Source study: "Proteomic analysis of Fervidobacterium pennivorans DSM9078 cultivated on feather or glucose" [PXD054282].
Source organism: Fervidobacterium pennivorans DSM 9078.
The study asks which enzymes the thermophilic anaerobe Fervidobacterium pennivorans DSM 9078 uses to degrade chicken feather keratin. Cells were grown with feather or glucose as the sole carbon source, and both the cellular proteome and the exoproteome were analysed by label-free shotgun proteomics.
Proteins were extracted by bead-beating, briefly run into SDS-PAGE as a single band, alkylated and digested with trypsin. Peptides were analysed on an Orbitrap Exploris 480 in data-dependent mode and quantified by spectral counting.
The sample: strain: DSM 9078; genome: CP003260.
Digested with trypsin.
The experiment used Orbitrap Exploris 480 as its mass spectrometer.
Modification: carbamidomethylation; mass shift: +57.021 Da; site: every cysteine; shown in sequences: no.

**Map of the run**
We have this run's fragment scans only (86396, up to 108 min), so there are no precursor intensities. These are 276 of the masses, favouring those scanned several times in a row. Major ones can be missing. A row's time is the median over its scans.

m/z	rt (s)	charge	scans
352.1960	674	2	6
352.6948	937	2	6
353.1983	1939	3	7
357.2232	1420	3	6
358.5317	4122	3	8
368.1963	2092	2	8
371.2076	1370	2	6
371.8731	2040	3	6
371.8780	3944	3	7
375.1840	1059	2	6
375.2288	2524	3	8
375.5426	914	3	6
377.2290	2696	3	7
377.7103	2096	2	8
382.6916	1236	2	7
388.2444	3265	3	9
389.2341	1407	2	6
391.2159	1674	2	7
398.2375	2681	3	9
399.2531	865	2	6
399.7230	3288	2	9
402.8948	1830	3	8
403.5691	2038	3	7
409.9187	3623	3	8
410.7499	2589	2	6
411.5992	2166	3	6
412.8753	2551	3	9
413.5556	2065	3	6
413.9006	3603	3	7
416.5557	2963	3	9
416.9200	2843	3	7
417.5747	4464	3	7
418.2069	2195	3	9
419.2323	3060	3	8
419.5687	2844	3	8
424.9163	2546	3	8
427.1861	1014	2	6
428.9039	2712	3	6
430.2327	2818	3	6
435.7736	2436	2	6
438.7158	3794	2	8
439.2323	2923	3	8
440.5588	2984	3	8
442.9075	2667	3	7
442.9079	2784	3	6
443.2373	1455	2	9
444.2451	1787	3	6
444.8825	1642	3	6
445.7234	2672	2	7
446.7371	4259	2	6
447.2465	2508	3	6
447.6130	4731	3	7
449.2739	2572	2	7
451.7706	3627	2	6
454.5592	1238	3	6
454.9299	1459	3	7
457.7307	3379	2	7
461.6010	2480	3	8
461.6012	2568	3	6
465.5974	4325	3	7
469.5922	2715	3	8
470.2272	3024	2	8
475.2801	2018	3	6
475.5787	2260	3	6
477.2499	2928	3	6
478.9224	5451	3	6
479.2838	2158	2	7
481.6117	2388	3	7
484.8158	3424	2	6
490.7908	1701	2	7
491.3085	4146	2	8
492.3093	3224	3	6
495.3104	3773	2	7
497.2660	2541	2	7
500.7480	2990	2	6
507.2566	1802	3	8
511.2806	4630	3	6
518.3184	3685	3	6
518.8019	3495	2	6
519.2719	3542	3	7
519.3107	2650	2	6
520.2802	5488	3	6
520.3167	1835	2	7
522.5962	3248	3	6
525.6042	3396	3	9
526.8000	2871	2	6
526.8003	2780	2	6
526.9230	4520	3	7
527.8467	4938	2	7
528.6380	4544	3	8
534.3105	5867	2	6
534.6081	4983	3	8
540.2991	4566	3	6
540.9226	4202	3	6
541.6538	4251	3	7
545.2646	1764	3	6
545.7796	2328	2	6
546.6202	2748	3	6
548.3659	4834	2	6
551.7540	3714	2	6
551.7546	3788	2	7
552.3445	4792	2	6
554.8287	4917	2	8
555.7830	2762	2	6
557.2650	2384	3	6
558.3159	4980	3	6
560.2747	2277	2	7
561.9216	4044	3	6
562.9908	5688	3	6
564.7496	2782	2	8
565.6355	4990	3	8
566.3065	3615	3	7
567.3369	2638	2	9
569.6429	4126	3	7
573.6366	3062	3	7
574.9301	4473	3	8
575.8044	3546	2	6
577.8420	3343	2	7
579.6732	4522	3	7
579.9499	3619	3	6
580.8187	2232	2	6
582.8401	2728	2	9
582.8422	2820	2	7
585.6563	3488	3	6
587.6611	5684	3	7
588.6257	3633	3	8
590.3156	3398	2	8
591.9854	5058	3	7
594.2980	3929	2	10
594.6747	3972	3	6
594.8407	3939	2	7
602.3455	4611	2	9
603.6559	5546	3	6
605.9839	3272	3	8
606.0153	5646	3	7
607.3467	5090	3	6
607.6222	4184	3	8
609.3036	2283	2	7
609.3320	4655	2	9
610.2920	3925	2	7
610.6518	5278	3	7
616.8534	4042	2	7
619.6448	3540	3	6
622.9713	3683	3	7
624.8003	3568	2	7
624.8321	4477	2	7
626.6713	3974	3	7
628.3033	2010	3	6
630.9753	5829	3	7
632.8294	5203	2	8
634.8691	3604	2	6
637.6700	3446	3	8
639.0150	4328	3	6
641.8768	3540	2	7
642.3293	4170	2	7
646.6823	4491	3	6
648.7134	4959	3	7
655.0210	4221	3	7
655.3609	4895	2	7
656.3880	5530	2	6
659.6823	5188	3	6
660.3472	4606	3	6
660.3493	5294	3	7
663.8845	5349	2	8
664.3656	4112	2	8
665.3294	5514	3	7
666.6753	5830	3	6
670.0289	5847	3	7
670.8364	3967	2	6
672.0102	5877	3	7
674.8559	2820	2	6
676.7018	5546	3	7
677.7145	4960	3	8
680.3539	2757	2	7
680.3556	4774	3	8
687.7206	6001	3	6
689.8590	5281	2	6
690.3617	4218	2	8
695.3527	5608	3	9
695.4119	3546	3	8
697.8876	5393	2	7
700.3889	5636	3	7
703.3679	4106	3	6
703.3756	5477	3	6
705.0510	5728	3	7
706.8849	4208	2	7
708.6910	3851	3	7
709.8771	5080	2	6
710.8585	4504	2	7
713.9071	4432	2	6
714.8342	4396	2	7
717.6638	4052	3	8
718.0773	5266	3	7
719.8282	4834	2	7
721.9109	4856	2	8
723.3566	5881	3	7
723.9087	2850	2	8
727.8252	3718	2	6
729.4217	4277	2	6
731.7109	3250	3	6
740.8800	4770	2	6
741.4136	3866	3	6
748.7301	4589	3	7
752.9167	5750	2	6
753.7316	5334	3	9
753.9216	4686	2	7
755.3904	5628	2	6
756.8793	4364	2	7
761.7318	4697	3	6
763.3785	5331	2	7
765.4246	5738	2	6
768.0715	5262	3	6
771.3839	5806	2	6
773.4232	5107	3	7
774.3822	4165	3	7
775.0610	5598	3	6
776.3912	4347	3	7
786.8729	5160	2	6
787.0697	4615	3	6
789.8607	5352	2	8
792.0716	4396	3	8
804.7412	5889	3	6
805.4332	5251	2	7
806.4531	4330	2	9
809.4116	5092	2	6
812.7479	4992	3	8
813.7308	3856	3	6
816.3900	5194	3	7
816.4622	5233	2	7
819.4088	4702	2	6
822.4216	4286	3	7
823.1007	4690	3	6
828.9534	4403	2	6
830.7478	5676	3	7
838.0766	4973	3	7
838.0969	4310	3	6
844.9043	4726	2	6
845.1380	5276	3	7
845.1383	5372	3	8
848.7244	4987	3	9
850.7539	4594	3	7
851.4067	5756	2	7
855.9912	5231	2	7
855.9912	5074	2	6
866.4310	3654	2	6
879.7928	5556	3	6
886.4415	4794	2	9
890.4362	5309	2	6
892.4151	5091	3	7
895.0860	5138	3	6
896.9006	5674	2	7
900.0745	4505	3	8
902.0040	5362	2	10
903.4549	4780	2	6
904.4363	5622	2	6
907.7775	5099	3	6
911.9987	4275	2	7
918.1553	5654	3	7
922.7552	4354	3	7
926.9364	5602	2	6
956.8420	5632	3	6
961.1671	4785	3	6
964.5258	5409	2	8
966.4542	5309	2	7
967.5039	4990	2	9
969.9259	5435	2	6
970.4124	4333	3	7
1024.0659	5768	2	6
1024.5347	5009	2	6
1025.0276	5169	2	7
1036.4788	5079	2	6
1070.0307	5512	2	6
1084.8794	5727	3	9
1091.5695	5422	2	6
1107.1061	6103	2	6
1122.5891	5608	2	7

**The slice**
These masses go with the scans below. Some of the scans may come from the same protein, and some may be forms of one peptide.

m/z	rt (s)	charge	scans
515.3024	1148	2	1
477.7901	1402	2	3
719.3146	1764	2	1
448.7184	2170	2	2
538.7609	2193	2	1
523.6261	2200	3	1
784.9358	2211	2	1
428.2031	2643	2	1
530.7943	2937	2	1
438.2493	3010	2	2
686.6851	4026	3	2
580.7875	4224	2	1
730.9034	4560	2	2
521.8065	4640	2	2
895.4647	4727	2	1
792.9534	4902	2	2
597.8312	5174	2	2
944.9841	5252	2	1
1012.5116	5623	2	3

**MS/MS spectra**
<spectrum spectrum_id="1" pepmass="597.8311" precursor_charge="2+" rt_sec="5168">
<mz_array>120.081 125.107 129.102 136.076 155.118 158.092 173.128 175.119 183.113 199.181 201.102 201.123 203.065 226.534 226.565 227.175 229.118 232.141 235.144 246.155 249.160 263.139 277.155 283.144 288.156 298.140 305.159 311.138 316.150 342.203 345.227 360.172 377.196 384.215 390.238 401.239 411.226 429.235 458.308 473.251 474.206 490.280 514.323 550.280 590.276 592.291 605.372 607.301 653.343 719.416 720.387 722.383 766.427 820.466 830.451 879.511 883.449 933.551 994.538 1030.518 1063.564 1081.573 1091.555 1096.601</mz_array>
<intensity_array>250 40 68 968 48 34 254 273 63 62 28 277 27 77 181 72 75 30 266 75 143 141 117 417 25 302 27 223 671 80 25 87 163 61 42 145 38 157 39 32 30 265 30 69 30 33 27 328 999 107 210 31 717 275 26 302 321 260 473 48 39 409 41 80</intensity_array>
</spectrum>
Annotation:
175.119  y1 +R
246.155  y2 +A
377.196  y3 +M
490.280  y4 +I
653.343  y5 +Y
766.427  y6 +L
879.511  y7 +L
994.538  y8 +D
1081.573  y9 +S
201.123  b2 +LS
316.150  b3 +D
429.235  b4 +L
158.092  y1-NH3
360.172  y3-NH3
473.251  y4-NH3
1063.564  y9-H2O
183.113  b2-H2O
298.140  b3-H2O
411.226  b4-H2O
173.128  a2
288.156  a3
401.239  a4
199.181  int(LL-CO)
203.065  int(SD)
227.175  int(LL)
229.118  int(DL)
249.160  int(LY-CO)
277.155  int(LY)
342.203  int(DLL)
390.238  int(LLY)
136.076  imm(Y)
Sequence: LSDLLYIMAR (very high, 99%)
Likely also present: VYLTNFLIGR (2+, m/z 598.35): y2 232.141, b2 263.139, y3 345.227, y4 458.308, y5 605.372, y6 719.416, y7 820.466, y8 933.551

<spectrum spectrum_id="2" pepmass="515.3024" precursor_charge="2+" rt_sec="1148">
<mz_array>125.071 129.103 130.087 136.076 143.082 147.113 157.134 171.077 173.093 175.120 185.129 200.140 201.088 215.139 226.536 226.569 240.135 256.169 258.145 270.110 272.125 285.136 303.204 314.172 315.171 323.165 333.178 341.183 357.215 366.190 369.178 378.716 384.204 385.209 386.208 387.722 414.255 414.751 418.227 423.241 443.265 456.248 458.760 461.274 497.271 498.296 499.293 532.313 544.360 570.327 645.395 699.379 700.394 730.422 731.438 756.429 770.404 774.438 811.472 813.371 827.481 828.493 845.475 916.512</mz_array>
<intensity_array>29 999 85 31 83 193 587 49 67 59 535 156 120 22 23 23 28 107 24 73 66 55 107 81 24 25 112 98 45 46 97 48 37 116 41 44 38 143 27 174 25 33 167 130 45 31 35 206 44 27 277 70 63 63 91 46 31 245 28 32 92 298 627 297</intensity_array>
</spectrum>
Annotation:
147.113  y1 +K
333.178  y3 +GE
461.274  y4 +K
532.313  y5 +A
645.395  y6 +L
774.438  y7 +E
387.722  y7²⁺
845.475  y8 +A
423.241  y8²⁺
916.512  y9 +A
458.760  y9²⁺
185.129  b2 +LA
256.169  b3 +A
385.209  b4 +E
498.296  b5 +L
129.103  y1-H2O
130.087  y1-NH3
258.145  y2-H2O
315.171  y3-H2O
443.265  y4-H2O
756.429  y7-H2O
378.716  y7-H2O²⁺
157.134  a2
357.215  a4
143.082  int(AA)
173.093  int(AE-CO)
200.140  int(AK)
201.088  int(AE)
272.125  int(AAE)
314.172  int(AEL)
386.208  int(AKGE)
Sequence: LAAELAKGEK (very high, 99%)

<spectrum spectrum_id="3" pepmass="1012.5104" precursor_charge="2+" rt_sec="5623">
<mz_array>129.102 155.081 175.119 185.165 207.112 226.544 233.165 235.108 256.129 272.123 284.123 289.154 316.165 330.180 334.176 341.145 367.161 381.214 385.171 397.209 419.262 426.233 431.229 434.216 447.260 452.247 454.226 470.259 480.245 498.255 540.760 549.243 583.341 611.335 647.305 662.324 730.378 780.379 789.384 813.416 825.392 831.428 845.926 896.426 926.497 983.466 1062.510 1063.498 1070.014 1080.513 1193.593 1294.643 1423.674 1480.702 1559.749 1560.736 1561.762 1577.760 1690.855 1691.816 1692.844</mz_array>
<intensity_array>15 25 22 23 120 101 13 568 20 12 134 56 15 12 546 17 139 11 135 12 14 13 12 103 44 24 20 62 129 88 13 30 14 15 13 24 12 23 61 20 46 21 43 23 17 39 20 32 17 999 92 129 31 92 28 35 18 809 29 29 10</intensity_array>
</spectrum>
Annotation:
175.119  y1 +R
434.216  y3 +VC
549.243  y4 +D
662.324  y5 +L
825.392  y6 +Y
896.426  y7 +A
983.466  y8 +S
1080.513  y9 +P
540.760  y9²⁺
1193.593  y10 +I
1294.643  y11 +T
1423.674  y12 +E
1480.702  y13 +G
1577.760  y14 +P
789.384  y14²⁺
1690.855  y15 +L
845.926  y15²⁺
235.108  b2 +SF
334.176  b3 +V
447.260  b4 +L
730.378  b7 +PGE
831.428  b8 +T
1062.510  y9-H2O
1559.749  y14-H2O
1560.736  y14-NH3
780.379  y14-H2O²⁺
316.165  b3-H2O
813.416  b8-H2O
926.497  b9-H2O
207.112  a2
419.262  a4
155.081  int(PG)
256.129  int(PSA)
284.123  int(PGE)
385.171  int(PGET)
397.209  int(LPGE)
498.255  int(PGETI)
647.305  int(PSAYLD)
Sequence: SFVLPGETIPSAYLDVCR (very high, 99%)

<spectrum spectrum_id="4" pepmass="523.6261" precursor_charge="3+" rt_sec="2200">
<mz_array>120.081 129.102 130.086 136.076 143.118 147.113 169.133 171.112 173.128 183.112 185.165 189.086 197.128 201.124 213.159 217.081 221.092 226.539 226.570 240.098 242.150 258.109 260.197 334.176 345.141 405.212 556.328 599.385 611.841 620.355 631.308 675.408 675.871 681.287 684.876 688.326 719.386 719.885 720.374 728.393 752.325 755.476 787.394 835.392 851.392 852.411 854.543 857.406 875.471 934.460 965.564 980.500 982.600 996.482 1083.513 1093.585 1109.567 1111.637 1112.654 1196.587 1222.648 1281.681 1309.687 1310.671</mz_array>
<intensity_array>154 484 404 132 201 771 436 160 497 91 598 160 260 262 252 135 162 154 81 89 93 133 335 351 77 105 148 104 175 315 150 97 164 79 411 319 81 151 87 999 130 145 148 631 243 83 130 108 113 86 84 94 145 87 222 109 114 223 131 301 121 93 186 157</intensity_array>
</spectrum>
Annotation:
147.113  y1 +K
260.197  y2 +I
755.476  y6
854.543  y7 +V
982.600  y8 +Q
1111.637  y9 +E
556.328  y9²⁺
620.355  y10²⁺ +Q
684.876  y11²⁺ +E
728.393  y12²⁺ +S
201.124  b2 +LS
1196.587  b10
129.102  y1-H2O
130.086  y1-NH3
611.841  y10-NH3²⁺
675.871  y11-H2O²⁺
719.386  y12-H2O²⁺
719.885  y12-NH3²⁺
183.112  b2-H2O
173.128  a2
189.086  int(SE-CO)
217.081  int(SE)
240.098  int(EQ-H2O)
258.109  int(EQ)
345.141  int(SEQ)
Sequence: LSEQEQVRPEIIK (very high, 99%)

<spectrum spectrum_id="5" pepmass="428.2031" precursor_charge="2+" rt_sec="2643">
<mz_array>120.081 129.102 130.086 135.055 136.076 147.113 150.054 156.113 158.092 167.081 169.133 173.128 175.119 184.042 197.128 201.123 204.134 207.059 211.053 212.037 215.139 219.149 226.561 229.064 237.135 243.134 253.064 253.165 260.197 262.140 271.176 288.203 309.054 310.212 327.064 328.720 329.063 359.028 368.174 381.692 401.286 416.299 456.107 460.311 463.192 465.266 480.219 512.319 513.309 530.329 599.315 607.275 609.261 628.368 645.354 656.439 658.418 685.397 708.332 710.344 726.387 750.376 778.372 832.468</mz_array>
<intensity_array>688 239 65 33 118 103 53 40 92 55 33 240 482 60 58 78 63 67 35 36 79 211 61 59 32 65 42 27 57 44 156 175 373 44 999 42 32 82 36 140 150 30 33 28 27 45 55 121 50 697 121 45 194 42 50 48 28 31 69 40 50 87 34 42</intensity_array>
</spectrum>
Annotation: -
Sequence: none found

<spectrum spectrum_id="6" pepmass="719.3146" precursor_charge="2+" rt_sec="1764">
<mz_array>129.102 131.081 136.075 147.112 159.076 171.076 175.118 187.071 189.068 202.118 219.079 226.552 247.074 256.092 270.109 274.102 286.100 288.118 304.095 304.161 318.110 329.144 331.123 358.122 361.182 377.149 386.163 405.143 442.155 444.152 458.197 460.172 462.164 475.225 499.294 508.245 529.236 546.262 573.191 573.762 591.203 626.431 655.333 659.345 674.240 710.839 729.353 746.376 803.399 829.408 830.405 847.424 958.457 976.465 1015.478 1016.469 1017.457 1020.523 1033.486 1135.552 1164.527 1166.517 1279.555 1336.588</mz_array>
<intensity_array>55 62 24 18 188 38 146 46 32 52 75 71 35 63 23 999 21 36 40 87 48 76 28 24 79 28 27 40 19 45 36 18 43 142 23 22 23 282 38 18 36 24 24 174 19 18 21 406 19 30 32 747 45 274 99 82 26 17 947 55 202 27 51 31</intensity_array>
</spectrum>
Annotation:
175.118  y1 +R
304.161  y2 +E
361.182  y3 +G
475.225  y4 +N
546.262  y5 +A
659.345  y6 +L
746.376  y7 +S
847.424  y8 +T
976.465  y9 +E
1033.486  y10 +G
1164.527  y11 +M
1279.555  y12 +D
159.076  b2 +TG
274.102  b3 +D
405.143  b4 +M
462.164  b5 +G
591.203  b6 +E
458.197  y4-NH3
529.236  y5-NH3
729.353  y7-NH3
829.408  y8-H2O
830.405  y8-NH3
958.457  y9-H2O
1015.478  y10-H2O
1016.469  y10-NH3
508.245  y10-H2O²⁺
573.762  y11-H2O²⁺
256.092  b3-H2O
444.152  b5-H2O
573.191  b6-H2O
674.240  b7-H2O
131.081  a2
377.149  a4
187.071  int(GE)
189.068  int(MG)
219.079  int(DM-CO)
247.074  int(DM)
270.109  int(GET-H2O)
288.118  int(GET)
304.095  int(GDM)
318.110  int(MGE)
Sequence: TGDMGETSLANGER (very high, 99%)

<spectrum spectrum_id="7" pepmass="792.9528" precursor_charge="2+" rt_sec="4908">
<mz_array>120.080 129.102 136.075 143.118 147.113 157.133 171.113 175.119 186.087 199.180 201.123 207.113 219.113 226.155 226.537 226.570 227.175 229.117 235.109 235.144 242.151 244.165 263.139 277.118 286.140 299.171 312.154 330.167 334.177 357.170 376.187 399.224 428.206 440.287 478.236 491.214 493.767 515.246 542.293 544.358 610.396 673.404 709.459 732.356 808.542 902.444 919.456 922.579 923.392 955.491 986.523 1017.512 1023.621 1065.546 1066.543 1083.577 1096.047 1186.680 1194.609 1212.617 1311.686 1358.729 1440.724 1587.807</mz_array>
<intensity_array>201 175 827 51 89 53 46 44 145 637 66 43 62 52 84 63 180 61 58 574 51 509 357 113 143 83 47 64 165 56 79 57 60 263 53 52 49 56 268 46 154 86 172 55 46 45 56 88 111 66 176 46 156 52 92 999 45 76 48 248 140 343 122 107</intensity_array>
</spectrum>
Annotation:
147.113  y1 +K
244.165  y2 +P
440.287  y4 +PV
610.396  y6 +GL
709.459  y7 +V
922.579  y9 +NV
1023.621  y10 +T
1186.680  y11 +Y
1358.729  y13 +GD
227.175  b2 +II
399.224  b4 +GD
129.102  y1-H2O
226.155  y2-H2O
199.180  a2
286.140  int(IGD)
136.075  imm(Y)
Sequence: IIGDYTNVVGLPVPK (very high, 99%)
Likely also present: VYAAGLDVFEVEPPTDELRQK (3+, m/z 792.74): b2 263.139, b3 334.177, y4 544.358, y5 673.404, y8 986.523, y9 1083.577, y10 1212.617, y11 1311.686, y12 1440.724, y13 1587.807

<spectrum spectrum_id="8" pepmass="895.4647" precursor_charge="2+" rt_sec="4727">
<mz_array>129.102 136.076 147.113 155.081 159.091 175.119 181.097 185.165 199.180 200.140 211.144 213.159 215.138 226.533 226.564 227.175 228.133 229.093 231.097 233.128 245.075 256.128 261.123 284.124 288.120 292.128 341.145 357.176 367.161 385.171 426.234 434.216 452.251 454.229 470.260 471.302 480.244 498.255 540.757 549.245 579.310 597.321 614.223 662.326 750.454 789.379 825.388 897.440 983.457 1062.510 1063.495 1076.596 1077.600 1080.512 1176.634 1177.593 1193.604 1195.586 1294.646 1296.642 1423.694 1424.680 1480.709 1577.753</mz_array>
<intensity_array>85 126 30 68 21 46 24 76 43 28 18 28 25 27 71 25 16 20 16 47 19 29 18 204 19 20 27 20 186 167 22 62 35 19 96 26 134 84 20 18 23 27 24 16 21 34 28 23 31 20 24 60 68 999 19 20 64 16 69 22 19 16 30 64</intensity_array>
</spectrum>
Relative to scan 3, the neutral mass is about 234.09 Da lighter. The peaks in common include scan 3's y9, y9²⁺, y10, y11, y12, y13, y14 and y14²⁺. Moved by the same mass: that scan's b8 to 597.321 (b6 here).
Annotation:
175.119  y1 +R
434.216  y3 +VC
549.245  y4 +D
662.326  y5 +L
825.388  y6 +Y
983.457  y8 +SA
1080.512  y9 +P
540.757  y9²⁺
1193.604  y10 +I
1294.646  y11 +T
1423.694  y12 +E
1480.709  y13 +G
1577.753  y14 +P
789.379  y14²⁺
213.159  b2 +VL
597.321  b6
1062.510  y9-H2O
1063.495  y9-NH3
579.310  b6-H2O
185.165  a2
155.081  int(PG)
211.144  int(LP)
215.138  int(TI)
231.097  int(ET)
256.128  int(PSA)
284.124  int(PGE)
288.120  int(GET)
385.171  int(PGET)
498.255  int(PGETI)
136.076  imm(Y)
Sequence: VLPGETIPSAYLDVCR (very high, 99%)

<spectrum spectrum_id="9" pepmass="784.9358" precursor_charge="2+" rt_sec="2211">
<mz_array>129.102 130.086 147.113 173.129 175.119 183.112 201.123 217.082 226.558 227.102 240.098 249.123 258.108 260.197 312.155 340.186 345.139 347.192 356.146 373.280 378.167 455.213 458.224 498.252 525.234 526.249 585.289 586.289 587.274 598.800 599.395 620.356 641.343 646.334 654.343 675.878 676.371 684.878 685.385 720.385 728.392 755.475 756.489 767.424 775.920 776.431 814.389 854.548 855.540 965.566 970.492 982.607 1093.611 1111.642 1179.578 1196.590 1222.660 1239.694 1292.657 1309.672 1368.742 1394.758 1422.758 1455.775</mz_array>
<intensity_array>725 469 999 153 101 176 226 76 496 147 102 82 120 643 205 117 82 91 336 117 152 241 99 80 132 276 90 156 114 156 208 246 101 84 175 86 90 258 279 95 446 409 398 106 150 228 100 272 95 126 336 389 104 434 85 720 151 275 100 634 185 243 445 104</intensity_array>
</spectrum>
Same neutral mass as scan 4, at another charge and at about the same time. Recurring here: that scan's y2, y6, y7, y8, y9, y10²⁺, y11²⁺ and y12²⁺.
Annotation:
147.113  y1 +K
260.197  y2 +I
373.280  y3 +I
755.475  y6 +RPE
854.548  y7 +V
982.607  y8 +Q
1111.642  y9 +E
1239.694  y10 +Q
620.356  y10²⁺
1368.742  y11 +E
684.878  y11²⁺
1455.775  y12 +S
728.392  y12²⁺
201.123  b2 +LS
458.224  b4 +EQ
814.389  b7 +EQV
970.492  b8 +R
1196.590  b10 +PE
598.800  b10²⁺
1309.672  b11 +I
1422.758  b12 +I
129.102  y1-H2O
130.086  y1-NH3
675.878  y11-H2O²⁺
676.371  y11-NH3²⁺
183.112  b2-H2O
312.155  b3-H2O
1292.657  b11-NH3
646.334  b11-H2O²⁺
173.129  a2
1394.758  a12
217.082  int(SE)
227.102  int(PE)
240.098  int(EQ-H2O)
258.108  int(EQ)
340.186  int(PEI)
345.139  int(SEQ)
685.385  y11²⁺+i
Sequence: LSEQEQVRPEIIK (very high, 99%)

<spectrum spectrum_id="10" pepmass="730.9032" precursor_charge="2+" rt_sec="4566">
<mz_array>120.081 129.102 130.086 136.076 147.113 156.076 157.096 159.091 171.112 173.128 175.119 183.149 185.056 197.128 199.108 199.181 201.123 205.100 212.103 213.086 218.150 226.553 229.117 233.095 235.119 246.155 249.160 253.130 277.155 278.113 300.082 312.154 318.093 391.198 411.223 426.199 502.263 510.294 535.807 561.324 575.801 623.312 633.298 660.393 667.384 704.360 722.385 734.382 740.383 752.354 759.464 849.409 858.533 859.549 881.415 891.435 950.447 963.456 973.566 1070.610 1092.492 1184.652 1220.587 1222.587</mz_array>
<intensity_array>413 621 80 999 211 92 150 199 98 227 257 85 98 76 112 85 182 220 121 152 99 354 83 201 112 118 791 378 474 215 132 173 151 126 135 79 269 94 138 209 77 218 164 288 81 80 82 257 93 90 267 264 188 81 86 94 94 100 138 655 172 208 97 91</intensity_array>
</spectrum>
Annotation:
147.113  y1 +K
218.150  y2 +A
561.324  y5 +TEL
660.393  y6 +V
759.464  y7 +V
858.533  y8 +V
1070.610  y10 +PD
535.807  y10²⁺
1184.652  y11 +N
277.155  b2 +IY
391.198  b3 +N
129.102  y1-H2O
130.086  y1-NH3
201.123  y2-NH3
249.160  a2
722.385  prec-NH3²⁺
212.103  int(NP)
213.086  int(PD)
278.113  int(YN)
312.154  int(PDV)
411.223  int(PDVV)
426.199  int(NPDV)
510.294  int(PDVVV)
136.076  imm(Y)
Sequence: IYNPDVVVTELAK (very high, 99%)
Likely also present: DSDLENLWKENPEGVYER (3+, m/z 731.67): y1 175.119, b3 318.093, y5 623.312, y6 752.354, y7 849.409, y8 963.456, y9 1092.492, y10 1220.587

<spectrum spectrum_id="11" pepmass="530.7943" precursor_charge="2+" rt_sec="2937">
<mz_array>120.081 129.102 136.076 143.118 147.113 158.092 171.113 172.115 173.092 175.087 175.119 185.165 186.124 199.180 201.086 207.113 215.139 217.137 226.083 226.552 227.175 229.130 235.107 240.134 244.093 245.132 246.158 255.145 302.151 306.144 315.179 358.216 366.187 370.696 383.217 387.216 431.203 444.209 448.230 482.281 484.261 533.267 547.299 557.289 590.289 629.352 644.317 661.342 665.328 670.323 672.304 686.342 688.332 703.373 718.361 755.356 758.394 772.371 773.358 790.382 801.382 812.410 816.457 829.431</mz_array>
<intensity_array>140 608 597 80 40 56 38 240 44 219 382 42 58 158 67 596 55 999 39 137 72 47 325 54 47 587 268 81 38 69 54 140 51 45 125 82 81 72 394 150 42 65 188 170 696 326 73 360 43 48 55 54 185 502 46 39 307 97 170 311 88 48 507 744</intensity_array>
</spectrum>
Annotation:
175.119  y1 +R
533.267  y5
590.289  y6 +G
703.373  y7 +L
816.457  y8 +I
245.132  b2 +MI
358.216  b3 +I
158.092  y1-NH3
255.145  y2-NH3
686.342  y7-NH3
217.137  a2
Sequence: MIILGSSSPR (very high, 99%)

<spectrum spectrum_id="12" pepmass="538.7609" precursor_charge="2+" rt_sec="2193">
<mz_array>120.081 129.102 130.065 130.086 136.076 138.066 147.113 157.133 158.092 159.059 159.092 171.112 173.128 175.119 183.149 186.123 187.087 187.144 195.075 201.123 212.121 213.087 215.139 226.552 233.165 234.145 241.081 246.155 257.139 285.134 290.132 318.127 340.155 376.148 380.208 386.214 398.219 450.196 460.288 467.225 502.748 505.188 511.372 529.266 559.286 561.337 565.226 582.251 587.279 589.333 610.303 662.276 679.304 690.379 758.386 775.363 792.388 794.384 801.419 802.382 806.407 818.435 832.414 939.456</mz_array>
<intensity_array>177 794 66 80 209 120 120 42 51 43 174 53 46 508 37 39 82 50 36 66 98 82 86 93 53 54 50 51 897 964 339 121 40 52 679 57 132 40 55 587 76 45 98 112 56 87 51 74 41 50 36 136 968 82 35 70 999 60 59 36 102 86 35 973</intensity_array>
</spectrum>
Annotation:
175.119  y1 +R
467.225  y3 +YE
582.251  y4 +D
679.304  y5 +P
340.155  y5²⁺
792.388  y6 +L
939.456  y7 +F
285.134  b2 +HF
398.219  b3 +L
610.303  b5 +PD
158.092  y1-NH3
450.196  y3-NH3
565.226  y4-NH3
662.276  y5-NH3
775.363  y6-NH3
380.208  b3-H2O
257.139  a2
213.087  int(PD)
376.148  int(PDY)
505.188  int(PDYE)
120.081  imm(F)
136.076  imm(Y)
Sequence: HFLPDYER (very high, 99%)

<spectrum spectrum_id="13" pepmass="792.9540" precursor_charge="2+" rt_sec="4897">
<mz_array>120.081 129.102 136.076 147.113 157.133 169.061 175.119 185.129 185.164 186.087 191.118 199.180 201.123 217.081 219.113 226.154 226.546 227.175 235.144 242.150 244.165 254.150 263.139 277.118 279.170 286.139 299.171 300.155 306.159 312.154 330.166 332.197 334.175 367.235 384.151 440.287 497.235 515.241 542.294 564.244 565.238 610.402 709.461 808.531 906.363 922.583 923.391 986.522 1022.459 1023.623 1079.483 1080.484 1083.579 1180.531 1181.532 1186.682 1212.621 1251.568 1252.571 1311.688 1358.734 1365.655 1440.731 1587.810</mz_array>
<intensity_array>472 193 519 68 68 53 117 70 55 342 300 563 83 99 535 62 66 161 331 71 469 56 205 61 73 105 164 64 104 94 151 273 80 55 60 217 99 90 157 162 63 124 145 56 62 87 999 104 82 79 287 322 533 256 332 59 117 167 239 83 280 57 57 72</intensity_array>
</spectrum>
The same precursor as scan 7 and at about the same time. The peaks in common include that scan's b2, y1, y2, y4, y7, y10, y11 and y13.
Annotation:
147.113  y1 +K
244.165  y2 +P
440.287  y4 +PV
709.461  y7 +VGL
808.531  y8 +V
1023.623  y10 +TN
1186.682  y11 +Y
1358.734  y13 +GD
227.175  b2 +II
129.102  y1-H2O
226.154  y2-H2O
199.180  a2
286.139  int(IGD)
367.235  int(VGLP)
136.076  imm(Y)
Sequence: IIGDYTNVVGLPVPK (very high, 99%)
Likely also present: AFLATGVPFDEEMR (2+, m/z 791.88): y1 175.119, b2 219.113, y2 306.159, b3 332.197, y4 564.244, y7 923.391, y8 1022.459, y9 1079.483, y10 1180.531, y11 1251.568

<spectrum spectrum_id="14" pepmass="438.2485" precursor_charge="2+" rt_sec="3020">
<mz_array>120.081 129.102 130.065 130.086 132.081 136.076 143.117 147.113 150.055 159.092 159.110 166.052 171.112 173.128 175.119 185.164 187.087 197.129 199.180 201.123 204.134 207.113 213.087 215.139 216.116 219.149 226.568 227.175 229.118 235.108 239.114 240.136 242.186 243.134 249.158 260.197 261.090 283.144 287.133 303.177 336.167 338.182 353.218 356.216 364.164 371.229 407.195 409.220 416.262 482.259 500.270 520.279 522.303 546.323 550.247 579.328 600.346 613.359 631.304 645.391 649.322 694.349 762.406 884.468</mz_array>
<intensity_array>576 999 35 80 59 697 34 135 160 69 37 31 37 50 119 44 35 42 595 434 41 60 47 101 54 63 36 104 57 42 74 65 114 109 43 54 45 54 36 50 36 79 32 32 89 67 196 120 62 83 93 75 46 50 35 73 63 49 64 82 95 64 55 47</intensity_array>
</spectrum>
Annotation:
147.113  y1 +K
407.195  y3 +ME
520.279  y4 +L
649.322  y5 +E
762.406  y6 +I
227.175  b2 +LI
356.216  b3 +E
600.346  b5 +LM
129.102  y1-H2O
130.086  y1-NH3
199.180  a2
Sequence: LIELMEK (high, 90%); or ILIEMEK (very low, 10%)
More than one peptide fits the precursor and some of the fragments.

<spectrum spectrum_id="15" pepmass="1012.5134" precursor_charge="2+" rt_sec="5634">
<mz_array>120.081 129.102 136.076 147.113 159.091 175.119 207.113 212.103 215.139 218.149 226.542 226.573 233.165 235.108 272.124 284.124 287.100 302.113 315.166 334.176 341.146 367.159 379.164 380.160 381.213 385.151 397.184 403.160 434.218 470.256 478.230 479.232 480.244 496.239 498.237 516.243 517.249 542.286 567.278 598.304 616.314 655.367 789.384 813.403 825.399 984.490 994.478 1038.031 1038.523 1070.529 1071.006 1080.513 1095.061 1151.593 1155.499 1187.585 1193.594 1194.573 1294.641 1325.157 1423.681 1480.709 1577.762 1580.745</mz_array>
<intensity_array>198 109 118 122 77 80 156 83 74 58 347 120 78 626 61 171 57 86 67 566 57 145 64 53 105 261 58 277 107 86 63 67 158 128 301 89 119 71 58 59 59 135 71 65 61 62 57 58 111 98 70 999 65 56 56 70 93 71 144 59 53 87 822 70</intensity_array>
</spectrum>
Same precursor as scan 3 and at about the same time. Shared peaks include scan 3's y6, y9, y10, y11, y12, y13, y14 and y14²⁺.
Annotation:
175.119  y1 +R
434.218  y3 +VC
825.399  y6 +YLD
1080.513  y9 +PSA
1193.594  y10 +I
1294.641  y11 +T
1423.681  y12 +E
1480.709  y13 +G
1577.762  y14 +P
789.384  y14²⁺
235.108  b2 +SF
334.176  b3 +V
207.113  a2
215.139  int(TI)
284.124  int(PGE)
120.081  imm(F)
136.076  imm(Y)
Sequence: SFVLPGETIPSAYLDVCR (very high, 99%)

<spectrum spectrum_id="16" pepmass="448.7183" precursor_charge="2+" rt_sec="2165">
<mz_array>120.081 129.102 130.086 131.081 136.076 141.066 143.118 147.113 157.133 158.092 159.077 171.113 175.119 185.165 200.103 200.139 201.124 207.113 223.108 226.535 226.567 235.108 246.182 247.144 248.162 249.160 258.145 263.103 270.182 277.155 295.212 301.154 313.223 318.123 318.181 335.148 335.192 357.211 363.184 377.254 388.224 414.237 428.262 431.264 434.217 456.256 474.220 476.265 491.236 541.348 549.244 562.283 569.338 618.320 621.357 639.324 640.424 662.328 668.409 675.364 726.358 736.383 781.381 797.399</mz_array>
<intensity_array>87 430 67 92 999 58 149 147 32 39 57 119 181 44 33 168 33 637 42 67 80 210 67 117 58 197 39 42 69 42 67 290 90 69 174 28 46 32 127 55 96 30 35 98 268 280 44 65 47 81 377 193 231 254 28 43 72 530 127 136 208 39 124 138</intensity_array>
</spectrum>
Against scan 8, this peptide measures about 893.49 Da lighter. Recurring here: scan 8's y1, y3, y4 and y5.
Annotation:
175.119  y1 +R
335.148  y2 +C
434.217  y3 +V
549.244  y4 +D
662.328  y5 +L
235.108  b2 +AY
562.283  b5 +LDV
158.092  y1-NH3
318.123  y2-NH3
207.113  a2
136.076  imm(Y)
Sequence: AYLDVCR (very high, 98%)

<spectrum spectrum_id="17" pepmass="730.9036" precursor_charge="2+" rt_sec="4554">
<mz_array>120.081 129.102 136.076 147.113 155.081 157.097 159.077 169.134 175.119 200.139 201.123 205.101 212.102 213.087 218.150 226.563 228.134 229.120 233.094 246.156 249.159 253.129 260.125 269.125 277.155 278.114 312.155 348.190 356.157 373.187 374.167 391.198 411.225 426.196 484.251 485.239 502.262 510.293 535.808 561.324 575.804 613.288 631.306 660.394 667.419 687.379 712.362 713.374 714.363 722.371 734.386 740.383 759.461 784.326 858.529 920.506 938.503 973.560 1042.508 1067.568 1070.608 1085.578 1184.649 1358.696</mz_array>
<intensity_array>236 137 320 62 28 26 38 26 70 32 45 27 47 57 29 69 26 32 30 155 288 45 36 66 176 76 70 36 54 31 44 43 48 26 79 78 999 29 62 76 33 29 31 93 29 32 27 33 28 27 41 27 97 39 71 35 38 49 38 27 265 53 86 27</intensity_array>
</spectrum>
The same precursor as scan 10 and at about the same time. The peaks in common include scan 10's y2, y5, y6, y7, y8, y10, y10²⁺ and y11.
Annotation:
147.113  y1 +K
218.150  y2 +A
561.324  y5 +TEL
660.394  y6 +V
759.461  y7 +V
858.529  y8 +V
973.560  y9 +D
1070.608  y10 +P
535.808  y10²⁺
1184.649  y11 +N
277.155  b2 +IY
391.198  b3 +N
129.102  y1-H2O
200.139  y2-H2O
201.123  y2-NH3
373.187  b3-H2O
374.167  b3-NH3
249.159  a2
312.155  int(PDV)
411.225  int(PDVV)
426.196  int(NPDV)
510.293  int(PDVVV)
136.076  imm(Y)
Sequence: IYNPDVVVTELAK (very high, 99%)

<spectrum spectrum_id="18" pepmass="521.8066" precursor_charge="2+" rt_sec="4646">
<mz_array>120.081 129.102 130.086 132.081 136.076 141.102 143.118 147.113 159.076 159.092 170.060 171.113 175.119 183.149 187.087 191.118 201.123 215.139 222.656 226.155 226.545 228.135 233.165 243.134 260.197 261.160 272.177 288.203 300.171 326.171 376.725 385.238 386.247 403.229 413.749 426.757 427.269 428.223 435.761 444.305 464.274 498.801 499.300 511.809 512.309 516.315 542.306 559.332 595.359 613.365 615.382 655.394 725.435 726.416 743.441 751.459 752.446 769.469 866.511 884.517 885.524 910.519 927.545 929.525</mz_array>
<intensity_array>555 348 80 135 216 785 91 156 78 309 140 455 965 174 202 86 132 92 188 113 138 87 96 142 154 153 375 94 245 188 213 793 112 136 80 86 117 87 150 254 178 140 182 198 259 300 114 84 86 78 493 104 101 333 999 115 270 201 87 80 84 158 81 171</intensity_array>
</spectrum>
Annotation:
175.119  y1 +R
403.229  y3 +LD
516.315  y4 +L
615.382  y5 +V
743.441  y6 +Q
929.525  y7 +W
300.171  b2 +LW
725.435  y6-H2O
726.416  y6-NH3
272.177  a2
159.092  imm(W)
Sequence: LWQVLLDR (very high, 99%)

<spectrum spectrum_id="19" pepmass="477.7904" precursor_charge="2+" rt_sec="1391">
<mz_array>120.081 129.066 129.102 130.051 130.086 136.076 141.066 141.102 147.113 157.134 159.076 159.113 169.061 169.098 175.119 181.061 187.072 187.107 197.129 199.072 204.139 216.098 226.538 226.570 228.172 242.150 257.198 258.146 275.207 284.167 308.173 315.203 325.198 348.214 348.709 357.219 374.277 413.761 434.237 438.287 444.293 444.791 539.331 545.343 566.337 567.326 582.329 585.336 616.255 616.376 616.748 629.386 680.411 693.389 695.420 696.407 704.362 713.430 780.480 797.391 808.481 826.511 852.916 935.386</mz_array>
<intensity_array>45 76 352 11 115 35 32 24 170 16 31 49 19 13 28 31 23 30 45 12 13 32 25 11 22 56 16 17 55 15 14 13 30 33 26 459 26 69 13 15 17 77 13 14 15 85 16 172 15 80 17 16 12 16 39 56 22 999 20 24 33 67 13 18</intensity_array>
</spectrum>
Annotation: -
Sequence: not identified

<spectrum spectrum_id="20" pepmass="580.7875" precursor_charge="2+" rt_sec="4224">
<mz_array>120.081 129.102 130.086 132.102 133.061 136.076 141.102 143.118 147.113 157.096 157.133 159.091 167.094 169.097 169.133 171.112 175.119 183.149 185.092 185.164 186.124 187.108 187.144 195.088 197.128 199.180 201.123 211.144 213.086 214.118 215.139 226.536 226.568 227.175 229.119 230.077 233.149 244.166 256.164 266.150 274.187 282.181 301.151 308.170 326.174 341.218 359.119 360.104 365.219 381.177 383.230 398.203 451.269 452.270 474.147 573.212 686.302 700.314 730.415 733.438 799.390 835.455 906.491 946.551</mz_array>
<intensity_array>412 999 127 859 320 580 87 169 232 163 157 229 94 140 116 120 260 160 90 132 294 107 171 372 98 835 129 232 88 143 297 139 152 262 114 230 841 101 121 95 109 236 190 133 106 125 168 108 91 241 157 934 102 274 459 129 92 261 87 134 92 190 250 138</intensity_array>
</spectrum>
Annotation:
132.102  y1 +L
233.149  y2 +T
227.175  b2 +LI
341.218  b3 +N
700.314  b6 +DED
799.390  b7 +V
215.139  y2-H2O
199.180  a2
359.119  int(NDE)
360.104  int(DED)
474.147  int(NDED)
Sequence: LINDEDVETL (very high, 99%)

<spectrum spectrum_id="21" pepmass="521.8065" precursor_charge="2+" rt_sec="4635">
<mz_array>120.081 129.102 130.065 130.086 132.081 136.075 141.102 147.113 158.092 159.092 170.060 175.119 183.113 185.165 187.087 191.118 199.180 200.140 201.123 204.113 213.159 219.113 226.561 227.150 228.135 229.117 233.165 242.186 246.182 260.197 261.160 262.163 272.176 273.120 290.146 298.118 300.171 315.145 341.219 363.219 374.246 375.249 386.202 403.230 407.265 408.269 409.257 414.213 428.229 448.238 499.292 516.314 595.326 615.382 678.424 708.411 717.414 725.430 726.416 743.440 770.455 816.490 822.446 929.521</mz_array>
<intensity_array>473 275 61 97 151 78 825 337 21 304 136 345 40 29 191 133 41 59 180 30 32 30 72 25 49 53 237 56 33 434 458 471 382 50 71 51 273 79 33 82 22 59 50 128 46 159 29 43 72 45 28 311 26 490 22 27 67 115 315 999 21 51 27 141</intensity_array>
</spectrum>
The same precursor as scan 18 and at about the same time. Recurring here: that scan's b2, y1, y3, y4, y5, y6 and y7.
Annotation:
175.119  y1 +R
290.146  y2 +D
403.230  y3 +L
516.314  y4 +L
615.382  y5 +V
743.440  y6 +Q
929.521  y7 +W
300.171  b2 +LW
428.229  b3 +Q
158.092  y1-NH3
273.120  y2-NH3
386.202  y3-NH3
499.292  y4-NH3
725.430  y6-H2O
726.416  y6-NH3
363.219  y6-H2O²⁺
272.176  a2
185.165  int(VL-CO)
200.140  int(QV-CO)
201.123  int(LD-CO)
213.159  int(VL)
228.135  int(QV)
229.117  int(LD)
315.145  int(WQ)
341.219  int(QVL)
414.213  int(WQV)
159.092  imm(W)
Sequence: LWQVLLDR (very high, 99%)

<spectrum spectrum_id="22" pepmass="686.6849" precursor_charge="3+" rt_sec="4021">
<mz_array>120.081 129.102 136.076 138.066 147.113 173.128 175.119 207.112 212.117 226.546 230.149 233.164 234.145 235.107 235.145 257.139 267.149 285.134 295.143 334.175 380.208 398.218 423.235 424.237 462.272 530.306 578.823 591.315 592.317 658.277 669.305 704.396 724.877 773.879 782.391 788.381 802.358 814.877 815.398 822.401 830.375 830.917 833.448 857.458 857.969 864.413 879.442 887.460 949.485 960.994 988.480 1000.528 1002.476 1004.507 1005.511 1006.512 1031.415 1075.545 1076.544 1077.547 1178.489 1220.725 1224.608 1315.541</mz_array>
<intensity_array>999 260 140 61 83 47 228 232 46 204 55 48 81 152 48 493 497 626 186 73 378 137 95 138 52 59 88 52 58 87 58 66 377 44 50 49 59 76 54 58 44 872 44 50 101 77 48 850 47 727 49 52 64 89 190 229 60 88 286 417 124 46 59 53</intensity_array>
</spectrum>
Relative to scan 12, the neutral mass is about 981.53 Da heavier. Recurring here: scan 12's b2, b3 and y1. Shifted by that mass, divided by the ion's charge: scan 12's y5²⁺ to 830.917 (y13²⁺ here).
Annotation:
175.119  y1 +R
530.306  y4 +QVQ
578.823  y9²⁺
724.877  y11²⁺ +YE
782.391  y12²⁺ +D
830.917  y13²⁺ +P
887.460  y14²⁺ +L
960.994  y15²⁺ +F
285.134  b2 +HF
398.218  b3 +L
773.879  y12-NH3²⁺
822.401  y13-NH3²⁺
380.208  b3-H2O
257.139  a2
120.081  imm(F)
136.076  imm(Y)
Sequence: HFLPDYEREIVEQVQR (very high, 99%)
Likely also present: SFVVIVTHFDDVECHTR (3+, m/z 687.66): b2 235.107, b3 334.175, y8 1031.415, y9 1178.489, y10 1315.541

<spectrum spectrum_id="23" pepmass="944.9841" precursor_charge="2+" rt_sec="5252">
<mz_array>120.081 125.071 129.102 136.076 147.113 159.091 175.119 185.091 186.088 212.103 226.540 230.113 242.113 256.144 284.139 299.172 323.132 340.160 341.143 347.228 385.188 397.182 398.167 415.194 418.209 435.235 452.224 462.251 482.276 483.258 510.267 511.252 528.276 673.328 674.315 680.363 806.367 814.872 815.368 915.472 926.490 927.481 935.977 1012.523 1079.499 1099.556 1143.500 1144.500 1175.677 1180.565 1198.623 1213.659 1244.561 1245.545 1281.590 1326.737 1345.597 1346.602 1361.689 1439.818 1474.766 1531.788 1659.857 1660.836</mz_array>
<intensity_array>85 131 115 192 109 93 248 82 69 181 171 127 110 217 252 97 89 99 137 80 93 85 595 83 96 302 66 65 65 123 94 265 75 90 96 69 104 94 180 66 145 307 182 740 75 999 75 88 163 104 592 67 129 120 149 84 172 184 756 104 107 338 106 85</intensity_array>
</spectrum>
Annotation:
175.119  y1 +R
435.235  y3 +PY
915.472  y7
1012.523  y8 +P
1099.556  y9 +S
1198.623  y10 +V
1361.689  y11 +Y
1474.766  y12 +L
1531.788  y13 +G
1659.857  y14 +Q
230.113  b2 +QT
415.194  b4 +QG
528.276  b5 +L
418.209  y3-NH3
212.103  b2-H2O
340.160  b3-H2O
341.143  b3-NH3
397.182  b4-H2O
398.167  b4-NH3
510.267  b5-H2O
511.252  b5-NH3
673.328  b6-H2O
674.315  b6-NH3
935.977  prec-H2O²⁺
185.091  int(SP)
186.088  int(QG)
242.113  int(SPG)
299.172  int(QGL)
120.081  imm(F)
136.076  imm(Y)
Sequence: QTQGLYVSPGFYLPYR (very high, 99%)

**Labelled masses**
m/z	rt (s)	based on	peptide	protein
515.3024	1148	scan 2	LAAELAKGEK	Corrinoid adenosyltransferase (H9UAG6)
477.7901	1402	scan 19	unlabelled	-
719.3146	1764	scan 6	TGDMGETSLANGER	Corrinoid adenosyltransferase (H9UAG6)
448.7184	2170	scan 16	AYLDVCR	Corrinoid adenosyltransferase (H9UAG6)
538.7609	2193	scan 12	HFLPDYER	Corrinoid adenosyltransferase (H9UAG6)
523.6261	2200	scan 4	LSEQEQVRPEIIK	Corrinoid adenosyltransferase (H9UAG6)
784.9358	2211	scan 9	LSEQEQVRPEIIK	Corrinoid adenosyltransferase (H9UAG6)
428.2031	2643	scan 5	unlabelled	-
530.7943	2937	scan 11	MIILGSSSPR	dTTP/UTP pyrophosphatase (H9UB36)
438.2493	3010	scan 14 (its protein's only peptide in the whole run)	LIELMEK	UDP-N-acetyl-D-mannosamine dehydrogenase (A0A7V4KDR3) (rests on one peptide)
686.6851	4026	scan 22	HFLPDYEREIVEQVQR	Corrinoid adenosyltransferase (H9UAG6)
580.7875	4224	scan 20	LINDEDVETL	Corrinoid adenosyltransferase (H9UAG6)
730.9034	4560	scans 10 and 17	IYNPDVVVTELAK	dTTP/UTP pyrophosphatase (H9UB36)
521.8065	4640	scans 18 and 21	LWQVLLDR	dTTP/UTP pyrophosphatase (H9UB36)
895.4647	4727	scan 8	VLPGETIPSAYLDVCR	Corrinoid adenosyltransferase (H9UAG6)
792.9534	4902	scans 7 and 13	IIGDYTNVVGLPVPK	dTTP/UTP pyrophosphatase (H9UB36)
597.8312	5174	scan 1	LSDLLYIMAR	Corrinoid adenosyltransferase (H9UAG6)
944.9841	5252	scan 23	QTQGLYVSPGFYLPYR	Secreted protein (H9UAW8)
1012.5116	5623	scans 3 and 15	SFVLPGETIPSAYLDVCR	Corrinoid adenosyltransferase (H9UAG6)

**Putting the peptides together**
- Scans 1, 2, 3, 4, 6, 8, 9, 12, 15, 16, 20 and 22: 10 peptides of Corrinoid adenosyltransferase (Ferpe_0369, H9UAG6). These scans cover residues 7-20, 46-61, 66-75, 79-88, 103-120, 133-145 and 150-159 of its 174 residues.
- Scans 7, 10, 11, 13, 17, 18 and 21: 4 peptides of dTTP/UTP pyrophosphatase (Ferpe_0599, H9UB36). These scans cover residues 1-10, 38-50 and 174-196 of its 213 residues.